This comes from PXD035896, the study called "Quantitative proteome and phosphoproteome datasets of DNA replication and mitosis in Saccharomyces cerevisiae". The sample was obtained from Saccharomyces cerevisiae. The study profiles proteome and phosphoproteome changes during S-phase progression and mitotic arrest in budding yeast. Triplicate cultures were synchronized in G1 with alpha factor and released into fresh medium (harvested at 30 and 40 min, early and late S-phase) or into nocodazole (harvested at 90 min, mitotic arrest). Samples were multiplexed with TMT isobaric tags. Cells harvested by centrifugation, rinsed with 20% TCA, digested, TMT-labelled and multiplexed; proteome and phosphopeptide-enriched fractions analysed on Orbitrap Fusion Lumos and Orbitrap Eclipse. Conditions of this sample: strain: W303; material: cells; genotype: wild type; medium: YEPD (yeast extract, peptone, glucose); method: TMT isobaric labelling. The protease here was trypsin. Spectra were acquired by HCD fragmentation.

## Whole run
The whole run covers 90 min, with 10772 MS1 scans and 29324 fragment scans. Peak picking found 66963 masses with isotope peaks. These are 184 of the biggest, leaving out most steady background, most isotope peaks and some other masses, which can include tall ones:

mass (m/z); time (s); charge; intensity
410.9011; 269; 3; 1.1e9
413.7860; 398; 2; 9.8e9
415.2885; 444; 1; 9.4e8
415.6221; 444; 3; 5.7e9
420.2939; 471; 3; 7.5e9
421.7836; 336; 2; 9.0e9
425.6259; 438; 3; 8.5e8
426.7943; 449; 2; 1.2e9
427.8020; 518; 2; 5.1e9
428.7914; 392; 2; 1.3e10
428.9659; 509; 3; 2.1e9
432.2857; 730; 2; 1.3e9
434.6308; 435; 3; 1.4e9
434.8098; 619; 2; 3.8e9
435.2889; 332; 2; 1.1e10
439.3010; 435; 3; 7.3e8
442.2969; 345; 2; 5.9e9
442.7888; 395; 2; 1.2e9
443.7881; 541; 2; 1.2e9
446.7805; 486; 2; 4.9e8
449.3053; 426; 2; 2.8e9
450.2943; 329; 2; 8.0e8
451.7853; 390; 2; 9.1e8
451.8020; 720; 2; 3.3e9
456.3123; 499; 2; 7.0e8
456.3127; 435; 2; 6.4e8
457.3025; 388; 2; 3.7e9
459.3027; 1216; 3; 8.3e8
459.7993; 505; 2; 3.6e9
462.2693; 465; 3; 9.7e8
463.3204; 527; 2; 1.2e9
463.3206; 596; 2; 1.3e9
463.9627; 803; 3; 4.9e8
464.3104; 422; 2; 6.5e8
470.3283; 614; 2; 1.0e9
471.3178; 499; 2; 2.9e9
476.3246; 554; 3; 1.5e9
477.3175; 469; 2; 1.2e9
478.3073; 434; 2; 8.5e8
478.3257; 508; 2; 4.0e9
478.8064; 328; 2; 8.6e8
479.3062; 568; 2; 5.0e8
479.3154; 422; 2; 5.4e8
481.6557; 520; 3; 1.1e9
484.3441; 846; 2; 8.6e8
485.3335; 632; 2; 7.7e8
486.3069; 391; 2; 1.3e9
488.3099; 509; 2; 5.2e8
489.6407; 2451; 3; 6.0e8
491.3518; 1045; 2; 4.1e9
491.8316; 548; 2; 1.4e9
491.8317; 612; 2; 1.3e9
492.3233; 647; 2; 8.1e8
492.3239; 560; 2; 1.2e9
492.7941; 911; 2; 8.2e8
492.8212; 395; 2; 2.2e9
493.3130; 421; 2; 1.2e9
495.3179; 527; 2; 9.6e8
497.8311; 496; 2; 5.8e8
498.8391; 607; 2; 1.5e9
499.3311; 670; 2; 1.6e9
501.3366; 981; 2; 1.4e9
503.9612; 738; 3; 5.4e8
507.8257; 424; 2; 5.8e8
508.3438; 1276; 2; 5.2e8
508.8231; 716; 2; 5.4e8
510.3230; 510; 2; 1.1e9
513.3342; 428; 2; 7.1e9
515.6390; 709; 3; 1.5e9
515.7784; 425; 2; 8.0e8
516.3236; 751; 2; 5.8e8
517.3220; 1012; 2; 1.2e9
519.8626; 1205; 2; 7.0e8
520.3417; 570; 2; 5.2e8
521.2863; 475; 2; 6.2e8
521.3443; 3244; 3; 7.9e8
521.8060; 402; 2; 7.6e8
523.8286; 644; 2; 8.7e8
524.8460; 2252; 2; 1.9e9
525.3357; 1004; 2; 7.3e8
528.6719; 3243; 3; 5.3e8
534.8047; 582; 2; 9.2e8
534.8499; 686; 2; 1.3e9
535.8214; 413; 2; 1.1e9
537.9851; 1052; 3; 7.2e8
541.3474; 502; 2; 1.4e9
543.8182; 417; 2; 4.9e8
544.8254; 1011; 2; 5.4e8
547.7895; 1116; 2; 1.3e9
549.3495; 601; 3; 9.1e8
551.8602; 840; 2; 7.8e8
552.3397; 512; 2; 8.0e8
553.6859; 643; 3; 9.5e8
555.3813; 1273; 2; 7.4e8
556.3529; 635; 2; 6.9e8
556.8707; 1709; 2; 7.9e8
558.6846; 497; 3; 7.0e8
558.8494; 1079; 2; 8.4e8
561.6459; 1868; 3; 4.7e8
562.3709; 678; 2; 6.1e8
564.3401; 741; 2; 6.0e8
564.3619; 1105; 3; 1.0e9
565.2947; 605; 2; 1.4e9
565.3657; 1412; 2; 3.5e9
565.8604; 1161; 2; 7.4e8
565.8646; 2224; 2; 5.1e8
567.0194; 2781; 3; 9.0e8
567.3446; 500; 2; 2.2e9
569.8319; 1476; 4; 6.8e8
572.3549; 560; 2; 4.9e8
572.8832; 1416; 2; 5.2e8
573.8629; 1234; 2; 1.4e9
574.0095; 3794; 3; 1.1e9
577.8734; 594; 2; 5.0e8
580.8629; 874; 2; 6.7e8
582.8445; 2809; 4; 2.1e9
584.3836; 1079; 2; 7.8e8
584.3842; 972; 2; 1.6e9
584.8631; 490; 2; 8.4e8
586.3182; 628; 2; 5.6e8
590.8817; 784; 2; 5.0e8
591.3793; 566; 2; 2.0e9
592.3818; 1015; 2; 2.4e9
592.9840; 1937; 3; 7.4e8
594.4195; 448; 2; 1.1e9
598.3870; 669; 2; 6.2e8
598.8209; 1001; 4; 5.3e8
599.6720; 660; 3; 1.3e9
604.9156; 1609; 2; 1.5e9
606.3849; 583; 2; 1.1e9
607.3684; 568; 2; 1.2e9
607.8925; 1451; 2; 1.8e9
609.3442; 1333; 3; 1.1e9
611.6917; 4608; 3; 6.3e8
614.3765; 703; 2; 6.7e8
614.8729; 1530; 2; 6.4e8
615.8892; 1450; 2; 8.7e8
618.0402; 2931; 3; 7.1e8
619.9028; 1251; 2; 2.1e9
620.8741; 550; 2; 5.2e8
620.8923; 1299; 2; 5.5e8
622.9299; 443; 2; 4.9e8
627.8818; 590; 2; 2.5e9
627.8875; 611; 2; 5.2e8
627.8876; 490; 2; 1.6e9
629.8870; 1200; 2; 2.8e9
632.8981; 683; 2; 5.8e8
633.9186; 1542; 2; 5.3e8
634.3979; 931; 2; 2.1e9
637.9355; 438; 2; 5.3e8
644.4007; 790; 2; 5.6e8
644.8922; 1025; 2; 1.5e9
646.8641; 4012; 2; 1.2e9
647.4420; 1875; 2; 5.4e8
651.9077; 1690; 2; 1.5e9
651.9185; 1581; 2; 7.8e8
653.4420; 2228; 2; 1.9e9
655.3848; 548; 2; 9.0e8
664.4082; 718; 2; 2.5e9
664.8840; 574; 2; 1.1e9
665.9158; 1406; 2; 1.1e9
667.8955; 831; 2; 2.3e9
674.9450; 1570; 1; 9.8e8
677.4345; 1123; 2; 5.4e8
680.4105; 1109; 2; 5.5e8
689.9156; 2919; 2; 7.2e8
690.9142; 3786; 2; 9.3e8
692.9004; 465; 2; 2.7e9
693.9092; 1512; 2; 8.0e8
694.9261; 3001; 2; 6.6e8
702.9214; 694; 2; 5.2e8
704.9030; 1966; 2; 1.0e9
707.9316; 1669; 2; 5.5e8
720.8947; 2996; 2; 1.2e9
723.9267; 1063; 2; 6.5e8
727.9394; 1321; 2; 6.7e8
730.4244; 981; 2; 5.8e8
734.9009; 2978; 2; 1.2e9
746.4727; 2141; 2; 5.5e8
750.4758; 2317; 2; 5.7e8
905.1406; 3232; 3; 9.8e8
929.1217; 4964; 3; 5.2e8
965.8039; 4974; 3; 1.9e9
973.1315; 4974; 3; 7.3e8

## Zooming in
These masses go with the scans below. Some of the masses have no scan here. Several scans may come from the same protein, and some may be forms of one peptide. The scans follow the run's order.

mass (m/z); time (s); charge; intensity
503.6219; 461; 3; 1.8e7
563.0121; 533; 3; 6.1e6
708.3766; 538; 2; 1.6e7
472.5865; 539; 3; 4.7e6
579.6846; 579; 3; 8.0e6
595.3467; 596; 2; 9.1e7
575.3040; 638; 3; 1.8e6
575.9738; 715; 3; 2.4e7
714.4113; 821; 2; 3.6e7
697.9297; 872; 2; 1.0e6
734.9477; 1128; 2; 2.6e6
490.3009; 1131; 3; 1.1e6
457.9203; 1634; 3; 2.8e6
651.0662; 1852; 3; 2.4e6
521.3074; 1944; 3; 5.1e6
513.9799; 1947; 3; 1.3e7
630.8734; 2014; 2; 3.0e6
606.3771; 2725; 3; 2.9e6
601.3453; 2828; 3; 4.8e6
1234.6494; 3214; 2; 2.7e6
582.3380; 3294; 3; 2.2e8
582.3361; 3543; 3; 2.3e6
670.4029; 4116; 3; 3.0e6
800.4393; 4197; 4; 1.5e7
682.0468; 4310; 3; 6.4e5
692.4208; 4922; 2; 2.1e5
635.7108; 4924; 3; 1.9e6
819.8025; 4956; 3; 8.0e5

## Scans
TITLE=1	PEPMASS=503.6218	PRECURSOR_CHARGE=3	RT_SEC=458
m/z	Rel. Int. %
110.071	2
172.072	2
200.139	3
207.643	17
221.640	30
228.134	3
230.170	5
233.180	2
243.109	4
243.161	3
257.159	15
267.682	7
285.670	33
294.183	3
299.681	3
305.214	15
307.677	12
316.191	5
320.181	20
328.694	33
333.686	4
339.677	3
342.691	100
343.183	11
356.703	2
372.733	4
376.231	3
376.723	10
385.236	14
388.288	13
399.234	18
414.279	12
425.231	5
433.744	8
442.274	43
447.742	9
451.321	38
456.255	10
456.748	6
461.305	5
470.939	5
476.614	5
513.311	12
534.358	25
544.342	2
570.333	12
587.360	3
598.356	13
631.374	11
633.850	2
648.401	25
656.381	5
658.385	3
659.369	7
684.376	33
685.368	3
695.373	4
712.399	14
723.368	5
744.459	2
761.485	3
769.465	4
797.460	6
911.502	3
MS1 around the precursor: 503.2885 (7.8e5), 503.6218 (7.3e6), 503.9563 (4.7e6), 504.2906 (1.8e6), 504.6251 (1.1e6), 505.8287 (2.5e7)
Assigned peaks: 110.071: imm. H, 172.072: internal-GN, 200.139: internal-NL-CO, 221.640: b1++, 228.134: internal-NL, 243.109: internal-AGN, 257.159: b2++, 267.682: y2-CH4SO++, 285.670: b3++, 299.681: y2++, 305.214: cleaved tag, 333.686: b4-H2O++, 342.691: b4++, 356.703: y3++, 399.234: b5++, 414.279: a1, 442.274: b1, 447.742: b6-NH3++, 451.321: y1, 456.255: b6++, 513.311: b2, 534.358: y2-CH4SO, 570.333: b3, 598.356: y2, 648.401: y3-CH4SO, 656.381: a4, 684.376: b4, 695.373: y3-NH3, 712.399: y3, 761.485: y4-CH4SO, 769.465: a5, 797.460: b5, 911.502: b6
Sequence: [TMTpro]-HAGNLNM[Oxidation]K[TMTpro], 0.99
Source protein: Protein disulfide-isomerase (PDI1, P17967)

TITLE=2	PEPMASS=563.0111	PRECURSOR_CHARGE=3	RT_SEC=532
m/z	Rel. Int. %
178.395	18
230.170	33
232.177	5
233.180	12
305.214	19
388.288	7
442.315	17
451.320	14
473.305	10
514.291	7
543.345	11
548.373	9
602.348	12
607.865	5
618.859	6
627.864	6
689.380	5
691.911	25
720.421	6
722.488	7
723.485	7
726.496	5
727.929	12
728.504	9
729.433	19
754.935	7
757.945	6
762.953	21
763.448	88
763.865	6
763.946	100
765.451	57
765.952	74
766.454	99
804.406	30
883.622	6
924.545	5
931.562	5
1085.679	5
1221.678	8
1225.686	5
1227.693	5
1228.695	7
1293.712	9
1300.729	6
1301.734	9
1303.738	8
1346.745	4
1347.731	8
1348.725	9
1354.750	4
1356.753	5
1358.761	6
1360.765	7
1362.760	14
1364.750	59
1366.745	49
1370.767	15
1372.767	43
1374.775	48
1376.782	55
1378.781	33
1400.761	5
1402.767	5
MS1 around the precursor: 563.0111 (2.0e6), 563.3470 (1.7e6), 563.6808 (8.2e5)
Assigned peaks: 305.214: cleaved tag, 442.315: y2++, 451.320: y1, 473.305: b2, 543.345: y4++, 602.348: b3, 607.865: y5++, 618.859: b6++, 689.380: b4, 804.406: b5, 883.622: y2, 1085.679: y4
Sequence: [TMTpro]-PAESDK[TMTpro]K[TMTpro], 0.70
Source protein: Eukaryotic peptide chain release factor GTP-binding subunit (SUP35, P05453), if the peptide is right

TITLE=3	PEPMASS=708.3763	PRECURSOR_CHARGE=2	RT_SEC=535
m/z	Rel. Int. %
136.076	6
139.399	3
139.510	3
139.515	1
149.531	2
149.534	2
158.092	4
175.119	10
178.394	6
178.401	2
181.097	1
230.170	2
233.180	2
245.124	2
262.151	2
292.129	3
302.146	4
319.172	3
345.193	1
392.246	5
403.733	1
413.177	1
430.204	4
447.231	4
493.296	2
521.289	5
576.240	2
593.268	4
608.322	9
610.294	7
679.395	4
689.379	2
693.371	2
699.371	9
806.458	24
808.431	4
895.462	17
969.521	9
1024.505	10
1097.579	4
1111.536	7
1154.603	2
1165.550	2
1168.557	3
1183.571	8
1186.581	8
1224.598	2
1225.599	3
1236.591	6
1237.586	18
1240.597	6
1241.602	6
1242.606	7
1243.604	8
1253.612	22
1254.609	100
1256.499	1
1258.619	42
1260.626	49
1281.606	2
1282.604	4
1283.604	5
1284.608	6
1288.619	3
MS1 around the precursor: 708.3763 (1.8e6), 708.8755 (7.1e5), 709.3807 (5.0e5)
Assigned peaks: 136.076: imm. Y, 158.092: y1-NH3, 175.119: y1, 245.124: y2-NH3, 262.151: y2, 302.146: y3-NH3, 319.172: y3, 392.246: b1, 430.204: y4-NH3, 447.231: y4, 493.296: a2, 521.289: b2, 593.268: y5-NH3, 608.322: b3, 610.294: y5, 689.379: b4-H2O, 699.371: prec-H2O++, 806.458: b5, 808.431: y7, 895.462: y8, 969.521: b6, 1024.505: y9, 1097.579: b7, 1154.603: b8, 1224.598: b9-NH3
Sequence: [TMTpro]-SESVVYQGSR, 0.99
Source protein: Protein disulfide-isomerase (PDI1, P17967)

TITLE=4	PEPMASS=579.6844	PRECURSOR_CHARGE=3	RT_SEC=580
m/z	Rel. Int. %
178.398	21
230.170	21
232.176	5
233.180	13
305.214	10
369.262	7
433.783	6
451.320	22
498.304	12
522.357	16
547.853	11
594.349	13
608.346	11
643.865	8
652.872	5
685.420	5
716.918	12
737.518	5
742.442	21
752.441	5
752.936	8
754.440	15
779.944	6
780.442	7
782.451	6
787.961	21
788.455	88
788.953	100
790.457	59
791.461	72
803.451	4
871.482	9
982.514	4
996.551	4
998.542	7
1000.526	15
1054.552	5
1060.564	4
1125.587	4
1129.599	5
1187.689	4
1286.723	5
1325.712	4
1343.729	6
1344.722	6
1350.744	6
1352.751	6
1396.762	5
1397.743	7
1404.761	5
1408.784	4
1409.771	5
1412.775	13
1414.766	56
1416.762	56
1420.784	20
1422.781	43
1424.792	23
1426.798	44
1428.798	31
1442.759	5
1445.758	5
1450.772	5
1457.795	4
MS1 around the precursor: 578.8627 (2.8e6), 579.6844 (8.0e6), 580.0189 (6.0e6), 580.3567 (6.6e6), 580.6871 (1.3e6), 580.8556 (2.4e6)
Assigned peaks: 305.214: cleaved tag, 369.262: b1++, 433.783: b2++, 451.320: y1, 498.304: b3++, 522.357: y2, 608.346: b5++, 643.865: b6++, 685.420: y3, 737.518: b1, 742.442: y4, 871.482: y5, 982.514: y6-H2O, 1000.526: y6, 1286.723: b6
Sequence: [TMTpro]-K[TMTpro]EEGYAK[TMTpro], 0.90
Source protein: ADP,ATP carrier protein 2 (PET9, P18239)

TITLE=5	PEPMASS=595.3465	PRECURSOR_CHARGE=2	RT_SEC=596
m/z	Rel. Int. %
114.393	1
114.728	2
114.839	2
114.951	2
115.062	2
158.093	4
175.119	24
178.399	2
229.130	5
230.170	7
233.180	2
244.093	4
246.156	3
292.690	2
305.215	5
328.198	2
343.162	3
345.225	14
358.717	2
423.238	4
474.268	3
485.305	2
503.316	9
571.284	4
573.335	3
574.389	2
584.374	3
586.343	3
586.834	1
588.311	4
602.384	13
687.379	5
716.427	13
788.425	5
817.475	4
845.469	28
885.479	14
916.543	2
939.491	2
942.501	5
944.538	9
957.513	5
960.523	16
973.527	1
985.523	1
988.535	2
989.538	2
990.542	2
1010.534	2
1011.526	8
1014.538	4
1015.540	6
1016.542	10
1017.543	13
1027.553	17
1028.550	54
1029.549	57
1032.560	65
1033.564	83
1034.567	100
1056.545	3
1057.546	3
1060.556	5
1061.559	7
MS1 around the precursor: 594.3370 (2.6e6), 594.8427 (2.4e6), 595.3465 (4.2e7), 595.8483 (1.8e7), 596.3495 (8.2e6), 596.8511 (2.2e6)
Assigned peaks: 158.093: y1-NH3, 175.119: y1, 229.130: y2-NH3, 246.156: y2, 305.215: cleaved tag, 328.198: y3-NH3, 343.162: internal-VNE, 345.225: y3, 474.268: y4, 485.305: b2-H2O, 503.316: b2, 571.284: y5-NH3, 574.389: a3, 584.374: b3-H2O, 586.343: prec-H2O++, 586.834: prec-NH3++, 588.311: y5, 602.384: b3, 687.379: y6, 716.427: b4, 788.425: y7, 817.475: a5, 845.469: b5, 916.543: a6, 944.538: b6
Sequence: [TMTpro]-PTVNEVAR, 0.99
Source protein: Cytochrome c oxidase subunit 4, mitochondrial (COX4, P04037)

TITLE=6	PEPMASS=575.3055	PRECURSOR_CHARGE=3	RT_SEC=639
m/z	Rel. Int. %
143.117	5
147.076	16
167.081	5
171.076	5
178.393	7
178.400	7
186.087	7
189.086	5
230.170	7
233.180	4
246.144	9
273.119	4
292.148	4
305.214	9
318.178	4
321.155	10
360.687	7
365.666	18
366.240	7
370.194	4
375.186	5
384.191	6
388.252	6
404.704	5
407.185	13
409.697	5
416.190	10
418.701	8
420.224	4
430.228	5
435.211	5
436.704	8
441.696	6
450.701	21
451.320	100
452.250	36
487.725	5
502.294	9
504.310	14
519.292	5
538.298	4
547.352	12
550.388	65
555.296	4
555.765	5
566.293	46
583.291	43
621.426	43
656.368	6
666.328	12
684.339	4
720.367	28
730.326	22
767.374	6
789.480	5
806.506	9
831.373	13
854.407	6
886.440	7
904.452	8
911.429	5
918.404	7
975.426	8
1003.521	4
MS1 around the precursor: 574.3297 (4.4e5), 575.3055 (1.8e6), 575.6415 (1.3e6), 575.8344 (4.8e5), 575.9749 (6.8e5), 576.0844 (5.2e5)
Assigned peaks: 171.076: internal-TS-H2O, 186.087: internal-GQ, 189.086: internal-TS, 273.119: internal-SGQ, 305.214: cleaved tag, 451.320: y1, 452.250: b1, 519.292: b2-CH4SO, 550.388: y2, 555.296: a2, 583.291: b2, 621.426: y3, 666.328: b3-CH4SO, 730.326: b3, 767.374: b4-CH4SO, 789.480: y5-NH3, 806.506: y5, 831.373: b4, 854.407: b5-CH4SO, 911.429: b6-CH4SO, 918.404: b5, 975.426: b6
Sequence: [TMTpro]-M[Oxidation]MM[Oxidation]TSGQAVK[TMTpro], 0.95
Source protein: ADP,ATP carrier protein 2 (PET9, P18239) (or a close relative)

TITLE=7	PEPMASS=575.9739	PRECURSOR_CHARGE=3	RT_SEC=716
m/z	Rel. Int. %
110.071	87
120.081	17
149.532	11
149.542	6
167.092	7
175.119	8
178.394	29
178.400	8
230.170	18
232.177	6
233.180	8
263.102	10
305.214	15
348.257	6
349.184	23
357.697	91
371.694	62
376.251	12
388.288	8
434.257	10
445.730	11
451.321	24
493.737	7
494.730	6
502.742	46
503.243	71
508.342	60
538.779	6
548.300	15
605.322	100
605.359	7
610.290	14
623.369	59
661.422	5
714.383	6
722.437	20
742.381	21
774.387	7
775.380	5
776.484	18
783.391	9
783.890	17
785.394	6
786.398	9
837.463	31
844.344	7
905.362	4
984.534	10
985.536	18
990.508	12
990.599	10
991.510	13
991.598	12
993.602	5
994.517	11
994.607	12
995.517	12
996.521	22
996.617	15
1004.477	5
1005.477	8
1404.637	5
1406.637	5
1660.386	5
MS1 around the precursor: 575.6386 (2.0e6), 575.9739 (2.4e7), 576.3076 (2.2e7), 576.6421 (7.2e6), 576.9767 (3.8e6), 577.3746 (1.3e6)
Assigned peaks: 110.071: imm. H, 120.081: imm. F, 263.102: internal-FD, 305.214: cleaved tag, 371.694: b4++, 434.257: b1, 451.321: y1, 493.737: b6-H2O++, 502.742: b6++, 508.342: y2, 548.300: b2, 605.322: b3, 605.359: y3-H2O, 623.369: y3, 714.383: a4, 722.437: y4, 742.381: b4, 837.463: y5, 984.534: y6, 1004.477: b6
Sequence: [TMTpro]-ENGHFDVDGK[TMTpro], 0.99
Source protein: Protein disulfide-isomerase (PDI1, P17967)

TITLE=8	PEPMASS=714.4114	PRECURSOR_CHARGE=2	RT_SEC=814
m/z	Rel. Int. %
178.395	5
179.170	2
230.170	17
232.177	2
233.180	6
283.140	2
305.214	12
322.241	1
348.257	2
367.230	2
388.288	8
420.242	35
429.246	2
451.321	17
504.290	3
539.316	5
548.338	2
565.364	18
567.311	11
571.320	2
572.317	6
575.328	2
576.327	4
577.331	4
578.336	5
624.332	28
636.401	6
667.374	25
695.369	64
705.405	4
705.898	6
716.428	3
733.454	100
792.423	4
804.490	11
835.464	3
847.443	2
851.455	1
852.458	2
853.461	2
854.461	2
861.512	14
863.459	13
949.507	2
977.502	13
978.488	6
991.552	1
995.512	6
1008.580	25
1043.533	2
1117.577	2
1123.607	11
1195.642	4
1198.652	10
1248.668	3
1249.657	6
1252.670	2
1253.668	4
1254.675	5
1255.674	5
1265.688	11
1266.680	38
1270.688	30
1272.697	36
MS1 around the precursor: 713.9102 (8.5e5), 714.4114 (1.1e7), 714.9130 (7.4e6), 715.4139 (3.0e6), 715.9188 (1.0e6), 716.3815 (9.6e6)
Assigned peaks: 283.140: internal-PAN, 305.214: cleaved tag, 367.230: y4++, 420.242: b1, 451.321: y1, 539.316: a2, 548.338: y2-NH3, 565.364: y2, 567.311: b2, 624.332: b3, 636.401: y3, 667.374: a4, 695.369: b4, 705.405: prec-H2O++, 705.898: prec-NH3++, 716.428: y4-NH3, 733.454: y4, 792.423: b5, 804.490: y5, 835.464: a6, 861.512: y6, 863.459: b6, 949.507: a7, 977.502: b7, 991.552: y7-NH3, 1008.580: y7
Sequence: [TMTpro]-DFGAPANK[TMTpro], 0.99
Source protein: Small nuclear ribonucleoprotein Sm D1 (SMD1, Q02260)

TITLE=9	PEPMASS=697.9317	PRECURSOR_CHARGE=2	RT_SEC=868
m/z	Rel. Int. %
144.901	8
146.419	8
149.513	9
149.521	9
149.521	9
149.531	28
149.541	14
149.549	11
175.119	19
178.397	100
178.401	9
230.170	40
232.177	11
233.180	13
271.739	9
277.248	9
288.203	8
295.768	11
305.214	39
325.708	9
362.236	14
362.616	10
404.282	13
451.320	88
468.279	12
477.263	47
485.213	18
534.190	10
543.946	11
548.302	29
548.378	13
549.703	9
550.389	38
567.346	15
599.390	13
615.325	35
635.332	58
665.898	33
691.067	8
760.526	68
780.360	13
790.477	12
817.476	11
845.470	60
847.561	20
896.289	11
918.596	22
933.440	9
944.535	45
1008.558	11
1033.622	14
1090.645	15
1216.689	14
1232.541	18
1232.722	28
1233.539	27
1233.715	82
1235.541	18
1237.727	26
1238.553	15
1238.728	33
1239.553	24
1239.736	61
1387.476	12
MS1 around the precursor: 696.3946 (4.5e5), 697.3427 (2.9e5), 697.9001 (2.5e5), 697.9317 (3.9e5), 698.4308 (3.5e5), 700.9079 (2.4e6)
Assigned peaks: 305.214: cleaved tag, 362.236: b1, 451.320: y1, 477.263: b2, 548.302: b3, 550.389: y2, 635.332: b4, 760.526: y4, 817.476: a6, 845.470: b6, 847.561: y5, 918.596: y6, 944.535: b7, 1033.622: y7
Sequence: [TMTpro]-GDASPIVK[TMTpro], 0.99
Source protein: Protein disulfide-isomerase (PDI1, P17967)

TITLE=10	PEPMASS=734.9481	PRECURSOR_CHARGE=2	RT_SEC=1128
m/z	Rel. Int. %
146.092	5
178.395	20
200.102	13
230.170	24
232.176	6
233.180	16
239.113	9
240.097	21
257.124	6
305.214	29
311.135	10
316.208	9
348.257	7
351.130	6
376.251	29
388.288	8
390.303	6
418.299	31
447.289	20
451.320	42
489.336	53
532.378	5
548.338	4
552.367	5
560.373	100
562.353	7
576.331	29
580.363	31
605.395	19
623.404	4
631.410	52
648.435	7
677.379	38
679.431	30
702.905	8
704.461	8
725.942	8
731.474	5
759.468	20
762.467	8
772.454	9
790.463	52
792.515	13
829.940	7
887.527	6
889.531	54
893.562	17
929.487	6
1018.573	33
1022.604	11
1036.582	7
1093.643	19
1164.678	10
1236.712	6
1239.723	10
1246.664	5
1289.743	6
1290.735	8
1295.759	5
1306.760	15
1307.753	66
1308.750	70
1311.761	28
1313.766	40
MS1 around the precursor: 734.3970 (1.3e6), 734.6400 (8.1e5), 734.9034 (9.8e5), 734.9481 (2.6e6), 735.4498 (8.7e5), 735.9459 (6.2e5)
Assigned peaks: 305.214: cleaved tag, 348.257: a1, 376.251: b1, 447.289: b2, 451.320: y1, 548.338: a3, 562.353: y2-H2O, 576.331: b3, 580.363: y2, 677.379: b4, 679.431: y3, 725.942: prec-H2O++, 762.467: a5, 772.454: b5-H2O, 790.463: b5, 792.515: y4, 889.531: b6, 893.562: y5, 1018.573: b7, 1022.604: y6, 1093.643: y7
Sequence: [TMTpro]-AAETLVEK[TMTpro], 0.99
Source protein: Protein disulfide-isomerase (PDI1, P17967)

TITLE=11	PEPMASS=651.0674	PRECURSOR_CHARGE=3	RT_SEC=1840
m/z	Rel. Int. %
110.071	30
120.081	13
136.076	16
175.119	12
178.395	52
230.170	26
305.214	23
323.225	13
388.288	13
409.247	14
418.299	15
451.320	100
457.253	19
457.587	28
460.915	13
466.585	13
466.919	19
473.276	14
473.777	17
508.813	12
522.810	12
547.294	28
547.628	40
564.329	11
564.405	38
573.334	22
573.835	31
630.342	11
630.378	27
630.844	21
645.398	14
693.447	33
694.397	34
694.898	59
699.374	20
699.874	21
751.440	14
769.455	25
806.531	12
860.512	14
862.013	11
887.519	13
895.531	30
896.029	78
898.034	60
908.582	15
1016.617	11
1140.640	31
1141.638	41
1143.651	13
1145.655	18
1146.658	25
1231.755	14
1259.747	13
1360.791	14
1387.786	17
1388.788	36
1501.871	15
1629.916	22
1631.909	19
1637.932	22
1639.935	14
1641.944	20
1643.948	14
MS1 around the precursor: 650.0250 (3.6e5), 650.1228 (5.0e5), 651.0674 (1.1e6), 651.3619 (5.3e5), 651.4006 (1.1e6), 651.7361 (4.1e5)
Assigned peaks: 305.214: cleaved tag, 409.247: b4++, 418.299: b1, 451.320: y1, 473.276: b5++, 473.777: b5++ isotope, 522.810: b6++, 564.329: b7-H2O++, 564.405: y2, 573.334: b7++, 573.835: b7++ isotope, 693.447: y3, 694.397: b9++, 806.531: y4, 1145.655: b7, 1146.658: b7 isotope, 1387.786: b9
Sequence: [TMTpro]-LRNEQVTIELK[TMTpro], 0.99
Source protein: Small nuclear ribonucleoprotein Sm D1 (SMD1, Q02260)

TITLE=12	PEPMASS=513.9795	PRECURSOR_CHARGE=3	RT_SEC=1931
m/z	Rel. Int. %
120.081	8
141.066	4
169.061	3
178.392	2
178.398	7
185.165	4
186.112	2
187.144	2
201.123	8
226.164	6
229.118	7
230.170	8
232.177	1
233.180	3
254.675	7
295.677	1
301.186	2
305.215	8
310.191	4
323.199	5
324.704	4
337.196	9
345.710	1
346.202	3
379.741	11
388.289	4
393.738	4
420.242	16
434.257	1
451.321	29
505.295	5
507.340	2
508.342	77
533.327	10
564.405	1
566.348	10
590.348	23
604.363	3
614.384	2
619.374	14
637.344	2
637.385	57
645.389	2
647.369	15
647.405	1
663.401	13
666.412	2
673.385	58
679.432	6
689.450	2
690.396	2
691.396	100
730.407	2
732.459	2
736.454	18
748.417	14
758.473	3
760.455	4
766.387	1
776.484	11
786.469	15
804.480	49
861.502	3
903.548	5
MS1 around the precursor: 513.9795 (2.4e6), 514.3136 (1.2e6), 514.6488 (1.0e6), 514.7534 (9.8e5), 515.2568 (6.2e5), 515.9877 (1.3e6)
Assigned peaks: 201.123: internal-VE-CO, 226.164: y1++, 229.118: internal-VE, 254.675: y2++, 305.215: cleaved tag, 310.191: y3-H2O++, 420.242: b1, 451.321: y1, 508.342: y2, 533.327: b2, 590.348: b3, 619.374: y3-H2O, 637.385: y3, 663.401: a4, 673.385: b4-H2O, 691.396: b4, 736.454: y4, 776.484: a5, 786.469: b5-H2O, 804.480: b5, 903.548: b6
Sequence: [TMTpro]-DLGTIVEGK[TMTpro], 0.99
Source protein: Eukaryotic peptide chain release factor GTP-binding subunit (SUP35, P05453)

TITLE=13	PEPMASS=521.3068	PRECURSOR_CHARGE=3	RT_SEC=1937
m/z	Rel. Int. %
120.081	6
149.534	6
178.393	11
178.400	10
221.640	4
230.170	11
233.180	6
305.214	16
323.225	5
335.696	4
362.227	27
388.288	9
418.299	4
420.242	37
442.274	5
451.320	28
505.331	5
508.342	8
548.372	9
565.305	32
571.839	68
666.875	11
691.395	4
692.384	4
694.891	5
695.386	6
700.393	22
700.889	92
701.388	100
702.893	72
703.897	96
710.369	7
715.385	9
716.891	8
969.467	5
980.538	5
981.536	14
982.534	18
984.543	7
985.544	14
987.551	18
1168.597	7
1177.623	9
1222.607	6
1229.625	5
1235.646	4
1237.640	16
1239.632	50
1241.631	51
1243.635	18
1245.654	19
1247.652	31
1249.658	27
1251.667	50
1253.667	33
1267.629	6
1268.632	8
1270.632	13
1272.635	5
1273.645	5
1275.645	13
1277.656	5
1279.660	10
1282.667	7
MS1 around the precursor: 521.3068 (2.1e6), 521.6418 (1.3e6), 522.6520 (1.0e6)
Assigned peaks: -
Sequence: no peptide assigned

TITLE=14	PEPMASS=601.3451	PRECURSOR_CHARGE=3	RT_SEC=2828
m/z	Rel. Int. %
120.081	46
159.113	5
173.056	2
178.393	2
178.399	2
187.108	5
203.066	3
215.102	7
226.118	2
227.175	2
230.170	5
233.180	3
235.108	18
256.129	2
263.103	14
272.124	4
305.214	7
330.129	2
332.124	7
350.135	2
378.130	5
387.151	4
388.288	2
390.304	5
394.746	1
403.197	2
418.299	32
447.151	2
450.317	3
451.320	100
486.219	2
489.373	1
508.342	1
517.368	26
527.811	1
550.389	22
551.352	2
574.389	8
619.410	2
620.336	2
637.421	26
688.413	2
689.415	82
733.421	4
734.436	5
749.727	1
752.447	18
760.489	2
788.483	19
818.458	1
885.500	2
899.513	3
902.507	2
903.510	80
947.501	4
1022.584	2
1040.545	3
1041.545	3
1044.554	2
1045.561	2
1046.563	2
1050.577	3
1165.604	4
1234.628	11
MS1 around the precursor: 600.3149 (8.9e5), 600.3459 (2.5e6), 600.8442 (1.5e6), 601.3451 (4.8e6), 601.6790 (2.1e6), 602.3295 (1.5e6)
Assigned peaks: 120.081: imm. F, 159.113: internal-SV-CO, 173.056: internal-GD, 187.108: internal-SV, 203.066: internal-DS, 215.102: internal-DV, 235.108: internal-DF-CO, 263.103: internal-DF, 272.124: internal-VGD, 305.214: cleaved tag, 330.129: internal-DVD, 332.124: internal-FDS-H2O, 350.135: internal-FDS, 378.130: internal-DFD, 387.151: internal-GDVD, 390.304: a1, 418.299: b1, 451.320: y1, 489.373: a2, 517.368: b2, 550.389: y2, 574.389: b3, 619.410: y3-H2O, 637.421: y3, 689.415: b4, 734.436: y4-H2O, 752.447: y4, 760.489: a5, 788.483: b5, 885.500: b6-H2O, 899.513: y5, 903.510: b6, 1022.584: a7, 1050.577: b7, 1165.604: b8, 1234.628: b9-H2O
Sequence: [TMTpro]-LVGDVDFDSVK[TMTpro], 0.99
Source protein: C-1-tetrahydrofolate synthase, mitochondrial (MIS1, P09440)

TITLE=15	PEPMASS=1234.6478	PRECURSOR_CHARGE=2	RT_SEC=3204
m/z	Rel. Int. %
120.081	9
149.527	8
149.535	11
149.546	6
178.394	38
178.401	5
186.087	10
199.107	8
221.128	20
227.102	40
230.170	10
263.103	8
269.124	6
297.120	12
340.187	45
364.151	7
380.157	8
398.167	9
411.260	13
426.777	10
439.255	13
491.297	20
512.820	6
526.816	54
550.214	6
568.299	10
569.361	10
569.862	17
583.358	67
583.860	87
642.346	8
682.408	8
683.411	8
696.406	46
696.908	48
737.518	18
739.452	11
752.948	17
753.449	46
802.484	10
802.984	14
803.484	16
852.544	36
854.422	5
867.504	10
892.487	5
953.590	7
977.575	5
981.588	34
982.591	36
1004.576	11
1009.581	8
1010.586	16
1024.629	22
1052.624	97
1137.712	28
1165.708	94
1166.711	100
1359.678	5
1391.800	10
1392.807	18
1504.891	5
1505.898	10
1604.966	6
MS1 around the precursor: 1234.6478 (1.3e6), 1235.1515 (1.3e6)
Assigned peaks: -
Sequence: unassigned

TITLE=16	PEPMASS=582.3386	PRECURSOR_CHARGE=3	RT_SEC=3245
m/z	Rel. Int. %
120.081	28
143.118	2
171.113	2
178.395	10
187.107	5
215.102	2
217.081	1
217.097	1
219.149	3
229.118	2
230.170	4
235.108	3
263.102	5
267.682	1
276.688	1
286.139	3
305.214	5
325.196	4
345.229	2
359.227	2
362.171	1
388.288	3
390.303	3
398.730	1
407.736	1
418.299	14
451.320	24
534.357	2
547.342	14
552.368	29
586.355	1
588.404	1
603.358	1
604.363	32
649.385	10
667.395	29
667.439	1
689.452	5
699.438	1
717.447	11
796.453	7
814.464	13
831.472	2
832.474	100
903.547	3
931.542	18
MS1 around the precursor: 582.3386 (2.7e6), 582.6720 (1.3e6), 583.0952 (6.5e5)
Assigned peaks: 120.081: imm. F, 143.118: internal-GI-CO, 171.113: internal-GI, 187.107: internal-DV-CO, 215.102: internal-DV, 217.081: internal-DT, 229.118: internal-ID, 235.108: internal-FD-CO, 263.102: internal-FD, 267.682: y2-H2O++, 276.688: y2++, 286.139: internal-GID, 305.214: cleaved tag, 325.196: y3-H2O++, 362.171: internal-DVF, 390.303: a1, 398.730: y4-H2O++, 407.736: y4++, 418.299: b1, 451.320: y1, 534.357: y2-H2O, 547.342: b2, 552.368: y2, 586.355: b3-H2O, 604.363: b3, 649.385: y3-H2O, 667.395: y3, 689.452: a4, 699.438: b4-H2O, 717.447: b4, 796.453: y4-H2O, 814.464: y4, 832.474: b5, 903.547: a6, 931.542: b6
Sequence: [TMTpro]-LEGIDVFDTK[TMTpro], 0.99
Source protein: Cytochrome c oxidase subunit 4, mitochondrial (COX4, P04037)

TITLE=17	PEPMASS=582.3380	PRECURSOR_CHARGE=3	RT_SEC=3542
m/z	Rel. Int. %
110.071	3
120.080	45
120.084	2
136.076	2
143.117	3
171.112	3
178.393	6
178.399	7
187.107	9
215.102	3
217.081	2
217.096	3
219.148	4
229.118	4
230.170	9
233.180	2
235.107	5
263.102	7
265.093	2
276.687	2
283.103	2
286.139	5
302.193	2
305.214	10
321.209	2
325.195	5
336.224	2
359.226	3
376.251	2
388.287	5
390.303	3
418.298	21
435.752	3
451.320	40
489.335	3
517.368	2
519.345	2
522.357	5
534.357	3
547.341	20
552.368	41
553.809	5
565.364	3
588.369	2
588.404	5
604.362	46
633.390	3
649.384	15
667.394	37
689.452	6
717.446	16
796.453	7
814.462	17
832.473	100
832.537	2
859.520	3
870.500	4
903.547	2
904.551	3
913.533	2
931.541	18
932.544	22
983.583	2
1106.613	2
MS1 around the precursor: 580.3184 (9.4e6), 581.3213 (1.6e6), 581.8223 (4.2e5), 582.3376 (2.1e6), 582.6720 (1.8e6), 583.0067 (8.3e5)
The same precursor as scan 16, but 5 min later. Shared peaks include scan 16's b4, b5, b6, y1, y2, y2++, y3 and y4.
Assigned peaks: 120.080: imm. F, 143.117: internal-GI-CO, 171.112: internal-GI, 187.107: internal-DV-CO, 215.102: internal-DV, 217.081: internal-DT, 229.118: internal-ID, 235.107: internal-FD-CO, 263.102: internal-FD, 276.687: y2++, 286.139: internal-GID, 305.214: cleaved tag, 325.195: y3-H2O++, 390.303: a1, 418.298: b1, 451.320: y1, 519.345: a2, 534.357: y2-H2O, 547.341: b2, 552.368: y2, 604.362: b3, 649.384: y3-H2O, 667.394: y3, 689.452: a4, 717.446: b4, 796.453: y4-H2O, 814.462: y4, 832.473: b5, 903.547: a6, 913.533: y5, 931.541: b6
Sequence: [TMTpro]-LEGIDVFDTK[TMTpro], 0.99
Source protein: Cytochrome c oxidase subunit 4, mitochondrial (COX4, P04037)

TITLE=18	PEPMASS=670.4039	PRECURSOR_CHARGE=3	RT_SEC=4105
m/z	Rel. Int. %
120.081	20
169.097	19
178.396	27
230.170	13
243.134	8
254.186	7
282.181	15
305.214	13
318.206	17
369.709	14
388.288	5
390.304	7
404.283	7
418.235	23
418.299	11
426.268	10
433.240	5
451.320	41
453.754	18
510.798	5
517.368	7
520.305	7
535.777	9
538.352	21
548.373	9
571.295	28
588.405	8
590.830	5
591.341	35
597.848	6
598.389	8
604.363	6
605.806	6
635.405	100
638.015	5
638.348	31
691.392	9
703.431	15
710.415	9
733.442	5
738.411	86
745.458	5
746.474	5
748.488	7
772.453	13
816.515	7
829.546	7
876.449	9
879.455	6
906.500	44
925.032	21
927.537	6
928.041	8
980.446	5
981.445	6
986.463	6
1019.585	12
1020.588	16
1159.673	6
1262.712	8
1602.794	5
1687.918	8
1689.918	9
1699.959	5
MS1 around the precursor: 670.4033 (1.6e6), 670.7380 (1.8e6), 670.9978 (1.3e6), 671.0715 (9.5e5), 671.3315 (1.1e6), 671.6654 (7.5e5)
Assigned peaks: 120.081: imm. F, 169.097: internal-PA, 243.134: internal-LE, 282.181: internal-PAI, 305.214: cleaved tag, 318.206: y3++, 451.320: y1, 520.305: b2, 538.352: y2, 591.341: b3, 635.405: y3, 710.415: a4, 738.411: b4, 745.458: y11++, 748.488: y4, 906.500: b6, 1019.585: b7
Sequence: [TMTpro]-TNAFPAILEIPSK[TMTpro], 0.99
Source protein: V-type proton ATPase subunit F (VMA7, P39111)

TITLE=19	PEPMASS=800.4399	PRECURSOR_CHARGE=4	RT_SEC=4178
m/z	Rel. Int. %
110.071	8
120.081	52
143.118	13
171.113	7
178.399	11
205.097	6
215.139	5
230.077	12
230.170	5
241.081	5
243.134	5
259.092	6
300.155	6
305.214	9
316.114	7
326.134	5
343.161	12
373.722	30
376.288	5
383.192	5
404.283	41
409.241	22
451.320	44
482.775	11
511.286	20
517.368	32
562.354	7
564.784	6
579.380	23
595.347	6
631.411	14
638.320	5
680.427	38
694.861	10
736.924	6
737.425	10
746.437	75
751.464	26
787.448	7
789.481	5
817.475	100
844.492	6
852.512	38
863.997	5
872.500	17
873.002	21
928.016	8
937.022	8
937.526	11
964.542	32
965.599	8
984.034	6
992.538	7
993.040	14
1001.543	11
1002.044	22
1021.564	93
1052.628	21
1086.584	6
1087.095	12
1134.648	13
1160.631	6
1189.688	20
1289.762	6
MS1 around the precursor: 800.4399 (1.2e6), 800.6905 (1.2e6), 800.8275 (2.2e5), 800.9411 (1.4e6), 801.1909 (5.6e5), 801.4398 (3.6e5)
Assigned peaks: -
Sequence: unassigned

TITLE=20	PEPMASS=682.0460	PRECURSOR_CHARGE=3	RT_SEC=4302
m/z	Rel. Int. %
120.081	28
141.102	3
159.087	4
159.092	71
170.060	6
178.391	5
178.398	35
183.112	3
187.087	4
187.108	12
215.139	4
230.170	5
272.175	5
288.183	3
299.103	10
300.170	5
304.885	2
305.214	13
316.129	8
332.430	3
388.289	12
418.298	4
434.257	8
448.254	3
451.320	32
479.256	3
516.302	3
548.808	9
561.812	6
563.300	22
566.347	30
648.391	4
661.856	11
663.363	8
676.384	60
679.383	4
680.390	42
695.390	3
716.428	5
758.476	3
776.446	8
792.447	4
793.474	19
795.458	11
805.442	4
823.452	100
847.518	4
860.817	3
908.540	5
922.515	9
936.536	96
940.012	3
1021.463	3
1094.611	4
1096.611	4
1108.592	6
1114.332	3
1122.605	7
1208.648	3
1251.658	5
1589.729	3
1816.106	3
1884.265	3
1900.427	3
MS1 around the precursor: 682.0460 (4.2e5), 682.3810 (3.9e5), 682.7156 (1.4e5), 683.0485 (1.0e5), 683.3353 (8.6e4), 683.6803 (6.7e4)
Assigned peaks: 120.081: imm. F, 159.092: imm. W, 272.175: internal-LW-CO, 300.170: internal-LW, 305.214: cleaved tag, 316.129: internal-WE, 434.257: b1, 451.320: y1, 563.300: b2, 566.347: y2, 648.391: a3, 663.363: y3-NH3, 676.384: b3, 680.390: y3, 776.446: y4-NH3, 793.474: y4, 795.458: a4, 805.442: b4-H2O, 823.452: b4, 908.540: a5, 922.515: y5, 936.536: b5, 1108.592: y6, 1251.658: b7
Sequence: [TMTpro]-EELFLWELNDK[TMTpro], 0.99
Source protein: tRNA (34-2'-O)-methyltransferase regulator RTT10 (RTT10, Q08924)

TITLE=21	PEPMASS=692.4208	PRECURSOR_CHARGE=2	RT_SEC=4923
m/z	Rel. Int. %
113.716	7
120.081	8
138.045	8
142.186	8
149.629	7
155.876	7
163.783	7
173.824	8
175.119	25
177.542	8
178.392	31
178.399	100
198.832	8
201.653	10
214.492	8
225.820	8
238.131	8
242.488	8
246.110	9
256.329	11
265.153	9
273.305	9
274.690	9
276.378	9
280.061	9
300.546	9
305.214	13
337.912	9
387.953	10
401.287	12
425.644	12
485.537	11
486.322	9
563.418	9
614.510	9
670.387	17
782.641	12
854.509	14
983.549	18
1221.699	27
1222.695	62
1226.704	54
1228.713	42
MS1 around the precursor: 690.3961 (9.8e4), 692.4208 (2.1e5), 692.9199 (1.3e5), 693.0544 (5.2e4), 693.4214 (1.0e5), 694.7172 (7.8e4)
Assigned peaks: 120.081: imm. F, 175.119: y1, 305.214: cleaved tag, 401.287: y3, 670.387: b3, 854.509: b5, 983.549: b6
Sequence: [TMTpro]-FFAIAEIIR, 0.90
Source protein: Small ribosomal subunit protein uS17m (MRPS17, Q03246)

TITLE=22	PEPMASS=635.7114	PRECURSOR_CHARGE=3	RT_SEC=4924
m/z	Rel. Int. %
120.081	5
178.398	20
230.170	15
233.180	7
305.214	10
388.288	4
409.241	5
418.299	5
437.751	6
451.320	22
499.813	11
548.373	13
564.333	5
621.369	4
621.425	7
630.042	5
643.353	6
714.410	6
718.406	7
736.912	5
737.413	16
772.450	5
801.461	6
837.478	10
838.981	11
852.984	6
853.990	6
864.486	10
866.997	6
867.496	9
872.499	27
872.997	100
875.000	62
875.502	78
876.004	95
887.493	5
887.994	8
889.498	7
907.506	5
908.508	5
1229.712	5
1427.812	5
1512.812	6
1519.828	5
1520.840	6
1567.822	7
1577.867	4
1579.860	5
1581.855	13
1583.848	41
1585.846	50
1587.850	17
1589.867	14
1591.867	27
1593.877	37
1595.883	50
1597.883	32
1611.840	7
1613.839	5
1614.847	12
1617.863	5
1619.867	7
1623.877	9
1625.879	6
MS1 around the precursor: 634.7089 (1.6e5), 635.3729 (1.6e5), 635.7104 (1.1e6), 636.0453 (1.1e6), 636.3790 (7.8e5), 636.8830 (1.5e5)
Assigned peaks: -
Sequence: no peptide assigned

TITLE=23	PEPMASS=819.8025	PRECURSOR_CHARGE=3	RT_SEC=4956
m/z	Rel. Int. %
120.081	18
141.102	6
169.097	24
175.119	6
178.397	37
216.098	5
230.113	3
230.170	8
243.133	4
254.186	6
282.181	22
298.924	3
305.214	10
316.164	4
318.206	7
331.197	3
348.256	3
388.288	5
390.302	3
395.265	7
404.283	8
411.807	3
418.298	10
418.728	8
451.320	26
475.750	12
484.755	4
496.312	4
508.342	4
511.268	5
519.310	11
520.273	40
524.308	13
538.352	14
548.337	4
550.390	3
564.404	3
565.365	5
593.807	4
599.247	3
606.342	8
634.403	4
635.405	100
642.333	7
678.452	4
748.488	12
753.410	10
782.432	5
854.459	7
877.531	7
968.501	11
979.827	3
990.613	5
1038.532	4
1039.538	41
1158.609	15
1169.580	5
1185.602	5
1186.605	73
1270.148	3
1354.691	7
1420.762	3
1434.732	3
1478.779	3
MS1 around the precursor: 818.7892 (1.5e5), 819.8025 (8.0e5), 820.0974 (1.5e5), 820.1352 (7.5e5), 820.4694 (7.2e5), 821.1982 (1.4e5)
Relative to scan 18, the neutral mass is about 448.20 Da heavier. The peaks in common include scan 18's y1, y2, y3, y3++ and y4. Shifted by that mass: that scan's b2 to 968.501 (b6 here), b3 to 1039.538 (b7 here), b4 to 1186.605 (b8 here), b6 to 1354.691 (b10 here).
Assigned peaks: 120.081: imm. F, 141.102: internal-PA-CO, 169.097: internal-PA, 216.098: internal-TN, 243.133: internal-LE, 282.181: internal-PAI, 305.214: cleaved tag, 316.164: internal-AFP, 318.206: y3++, 395.265: internal-PAIL, 404.283: b1, 451.320: y1, 519.310: b2, 524.308: internal-PAILE, 538.352: y2, 606.342: b3, 635.405: y3, 748.488: y4, 753.410: b4, 854.459: b5, 877.531: y5, 968.501: b6, 990.613: y6, 1039.538: b7, 1158.609: a8, 1169.580: b8-NH3, 1186.605: b8, 1354.691: b10
Sequence: [TMTpro]-VDSFTNAFPAILEIPSK[TMTpro], 0.99
Source protein: V-type proton ATPase subunit F (VMA7, P39111)

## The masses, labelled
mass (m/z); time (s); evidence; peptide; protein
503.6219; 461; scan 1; [TMTpro]-HAGNLNM[Oxidation]K[TMTpro]; PDI1
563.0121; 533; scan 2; [TMTpro]-PAESDK[TMTpro]K[TMTpro] (uncertain); SUP35, if the peptide is right
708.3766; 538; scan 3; [TMTpro]-SESVVYQGSR; PDI1
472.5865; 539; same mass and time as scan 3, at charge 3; [TMTpro]-SESVVYQGSR; PDI1
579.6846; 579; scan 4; [TMTpro]-K[TMTpro]EEGYAK[TMTpro]; PET9
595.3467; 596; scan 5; [TMTpro]-PTVNEVAR; COX4
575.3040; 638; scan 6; [TMTpro]-M[Oxidation]MM[Oxidation]TSGQAVK[TMTpro]; PET9 (or a close relative)
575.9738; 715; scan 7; [TMTpro]-ENGHFDVDGK[TMTpro]; PDI1
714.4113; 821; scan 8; [TMTpro]-DFGAPANK[TMTpro]; SMD1
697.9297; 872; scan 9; [TMTpro]-GDASPIVK[TMTpro]; PDI1
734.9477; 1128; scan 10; [TMTpro]-AAETLVEK[TMTpro]; PDI1
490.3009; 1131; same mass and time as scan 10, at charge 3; [TMTpro]-AAETLVEK[TMTpro]; PDI1
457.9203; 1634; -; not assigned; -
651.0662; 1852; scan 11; [TMTpro]-LRNEQVTIELK[TMTpro]; SMD1
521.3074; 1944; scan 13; not assigned; -
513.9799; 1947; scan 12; [TMTpro]-DLGTIVEGK[TMTpro]; SUP35
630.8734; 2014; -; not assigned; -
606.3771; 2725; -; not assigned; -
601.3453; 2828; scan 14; [TMTpro]-LVGDVDFDSVK[TMTpro]; MIS1
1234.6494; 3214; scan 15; not assigned; -
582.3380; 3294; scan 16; [TMTpro]-LEGIDVFDTK[TMTpro]; COX4
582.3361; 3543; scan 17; [TMTpro]-LEGIDVFDTK[TMTpro]; COX4
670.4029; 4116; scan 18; [TMTpro]-TNAFPAILEIPSK[TMTpro]; VMA7
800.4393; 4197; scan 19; not assigned; -
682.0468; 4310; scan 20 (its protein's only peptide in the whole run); [TMTpro]-EELFLWELNDK[TMTpro]; RTT10 (rests on one peptide)
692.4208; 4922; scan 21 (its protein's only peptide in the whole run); [TMTpro]-FFAIAEIIR; MRPS17 (rests on one peptide)
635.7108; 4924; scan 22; not assigned; -
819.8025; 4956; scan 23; [TMTpro]-VDSFTNAFPAILEIPSK[TMTpro]; VMA7

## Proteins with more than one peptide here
- Scans 1, 3, 7, 9 and 10: 5 peptides of Protein disulfide-isomerase (PDI1, P17967). These scans cover residues 74-81, 301-308, 359-366, 462-471 and 482-491 of its 522 residues.
- Scans 4 and 6: 2 peptides of ADP,ATP carrier protein 2 (PET9, P18239). These scans cover residues 119-125 and 255-264 of its 318 residues. 1 of the peptides could also come from a close relative.
- Scans 5, 16 and 17: 2 peptides of Cytochrome c oxidase subunit 4, mitochondrial (COX4, P04037). These scans cover residues 75-84 and 126-133 of its 155 residues.
- Scans 8 and 11: 2 peptides of Small nuclear ribonucleoprotein Sm D1 (SMD1, Q02260). These scans cover residues 10-20 and 133-140 of its 146 residues.
- Scans 18 and 23: 2 peptides of V-type proton ATPase subunit F (VMA7, P39111). These scans cover residues 81-97 of its 118 residues.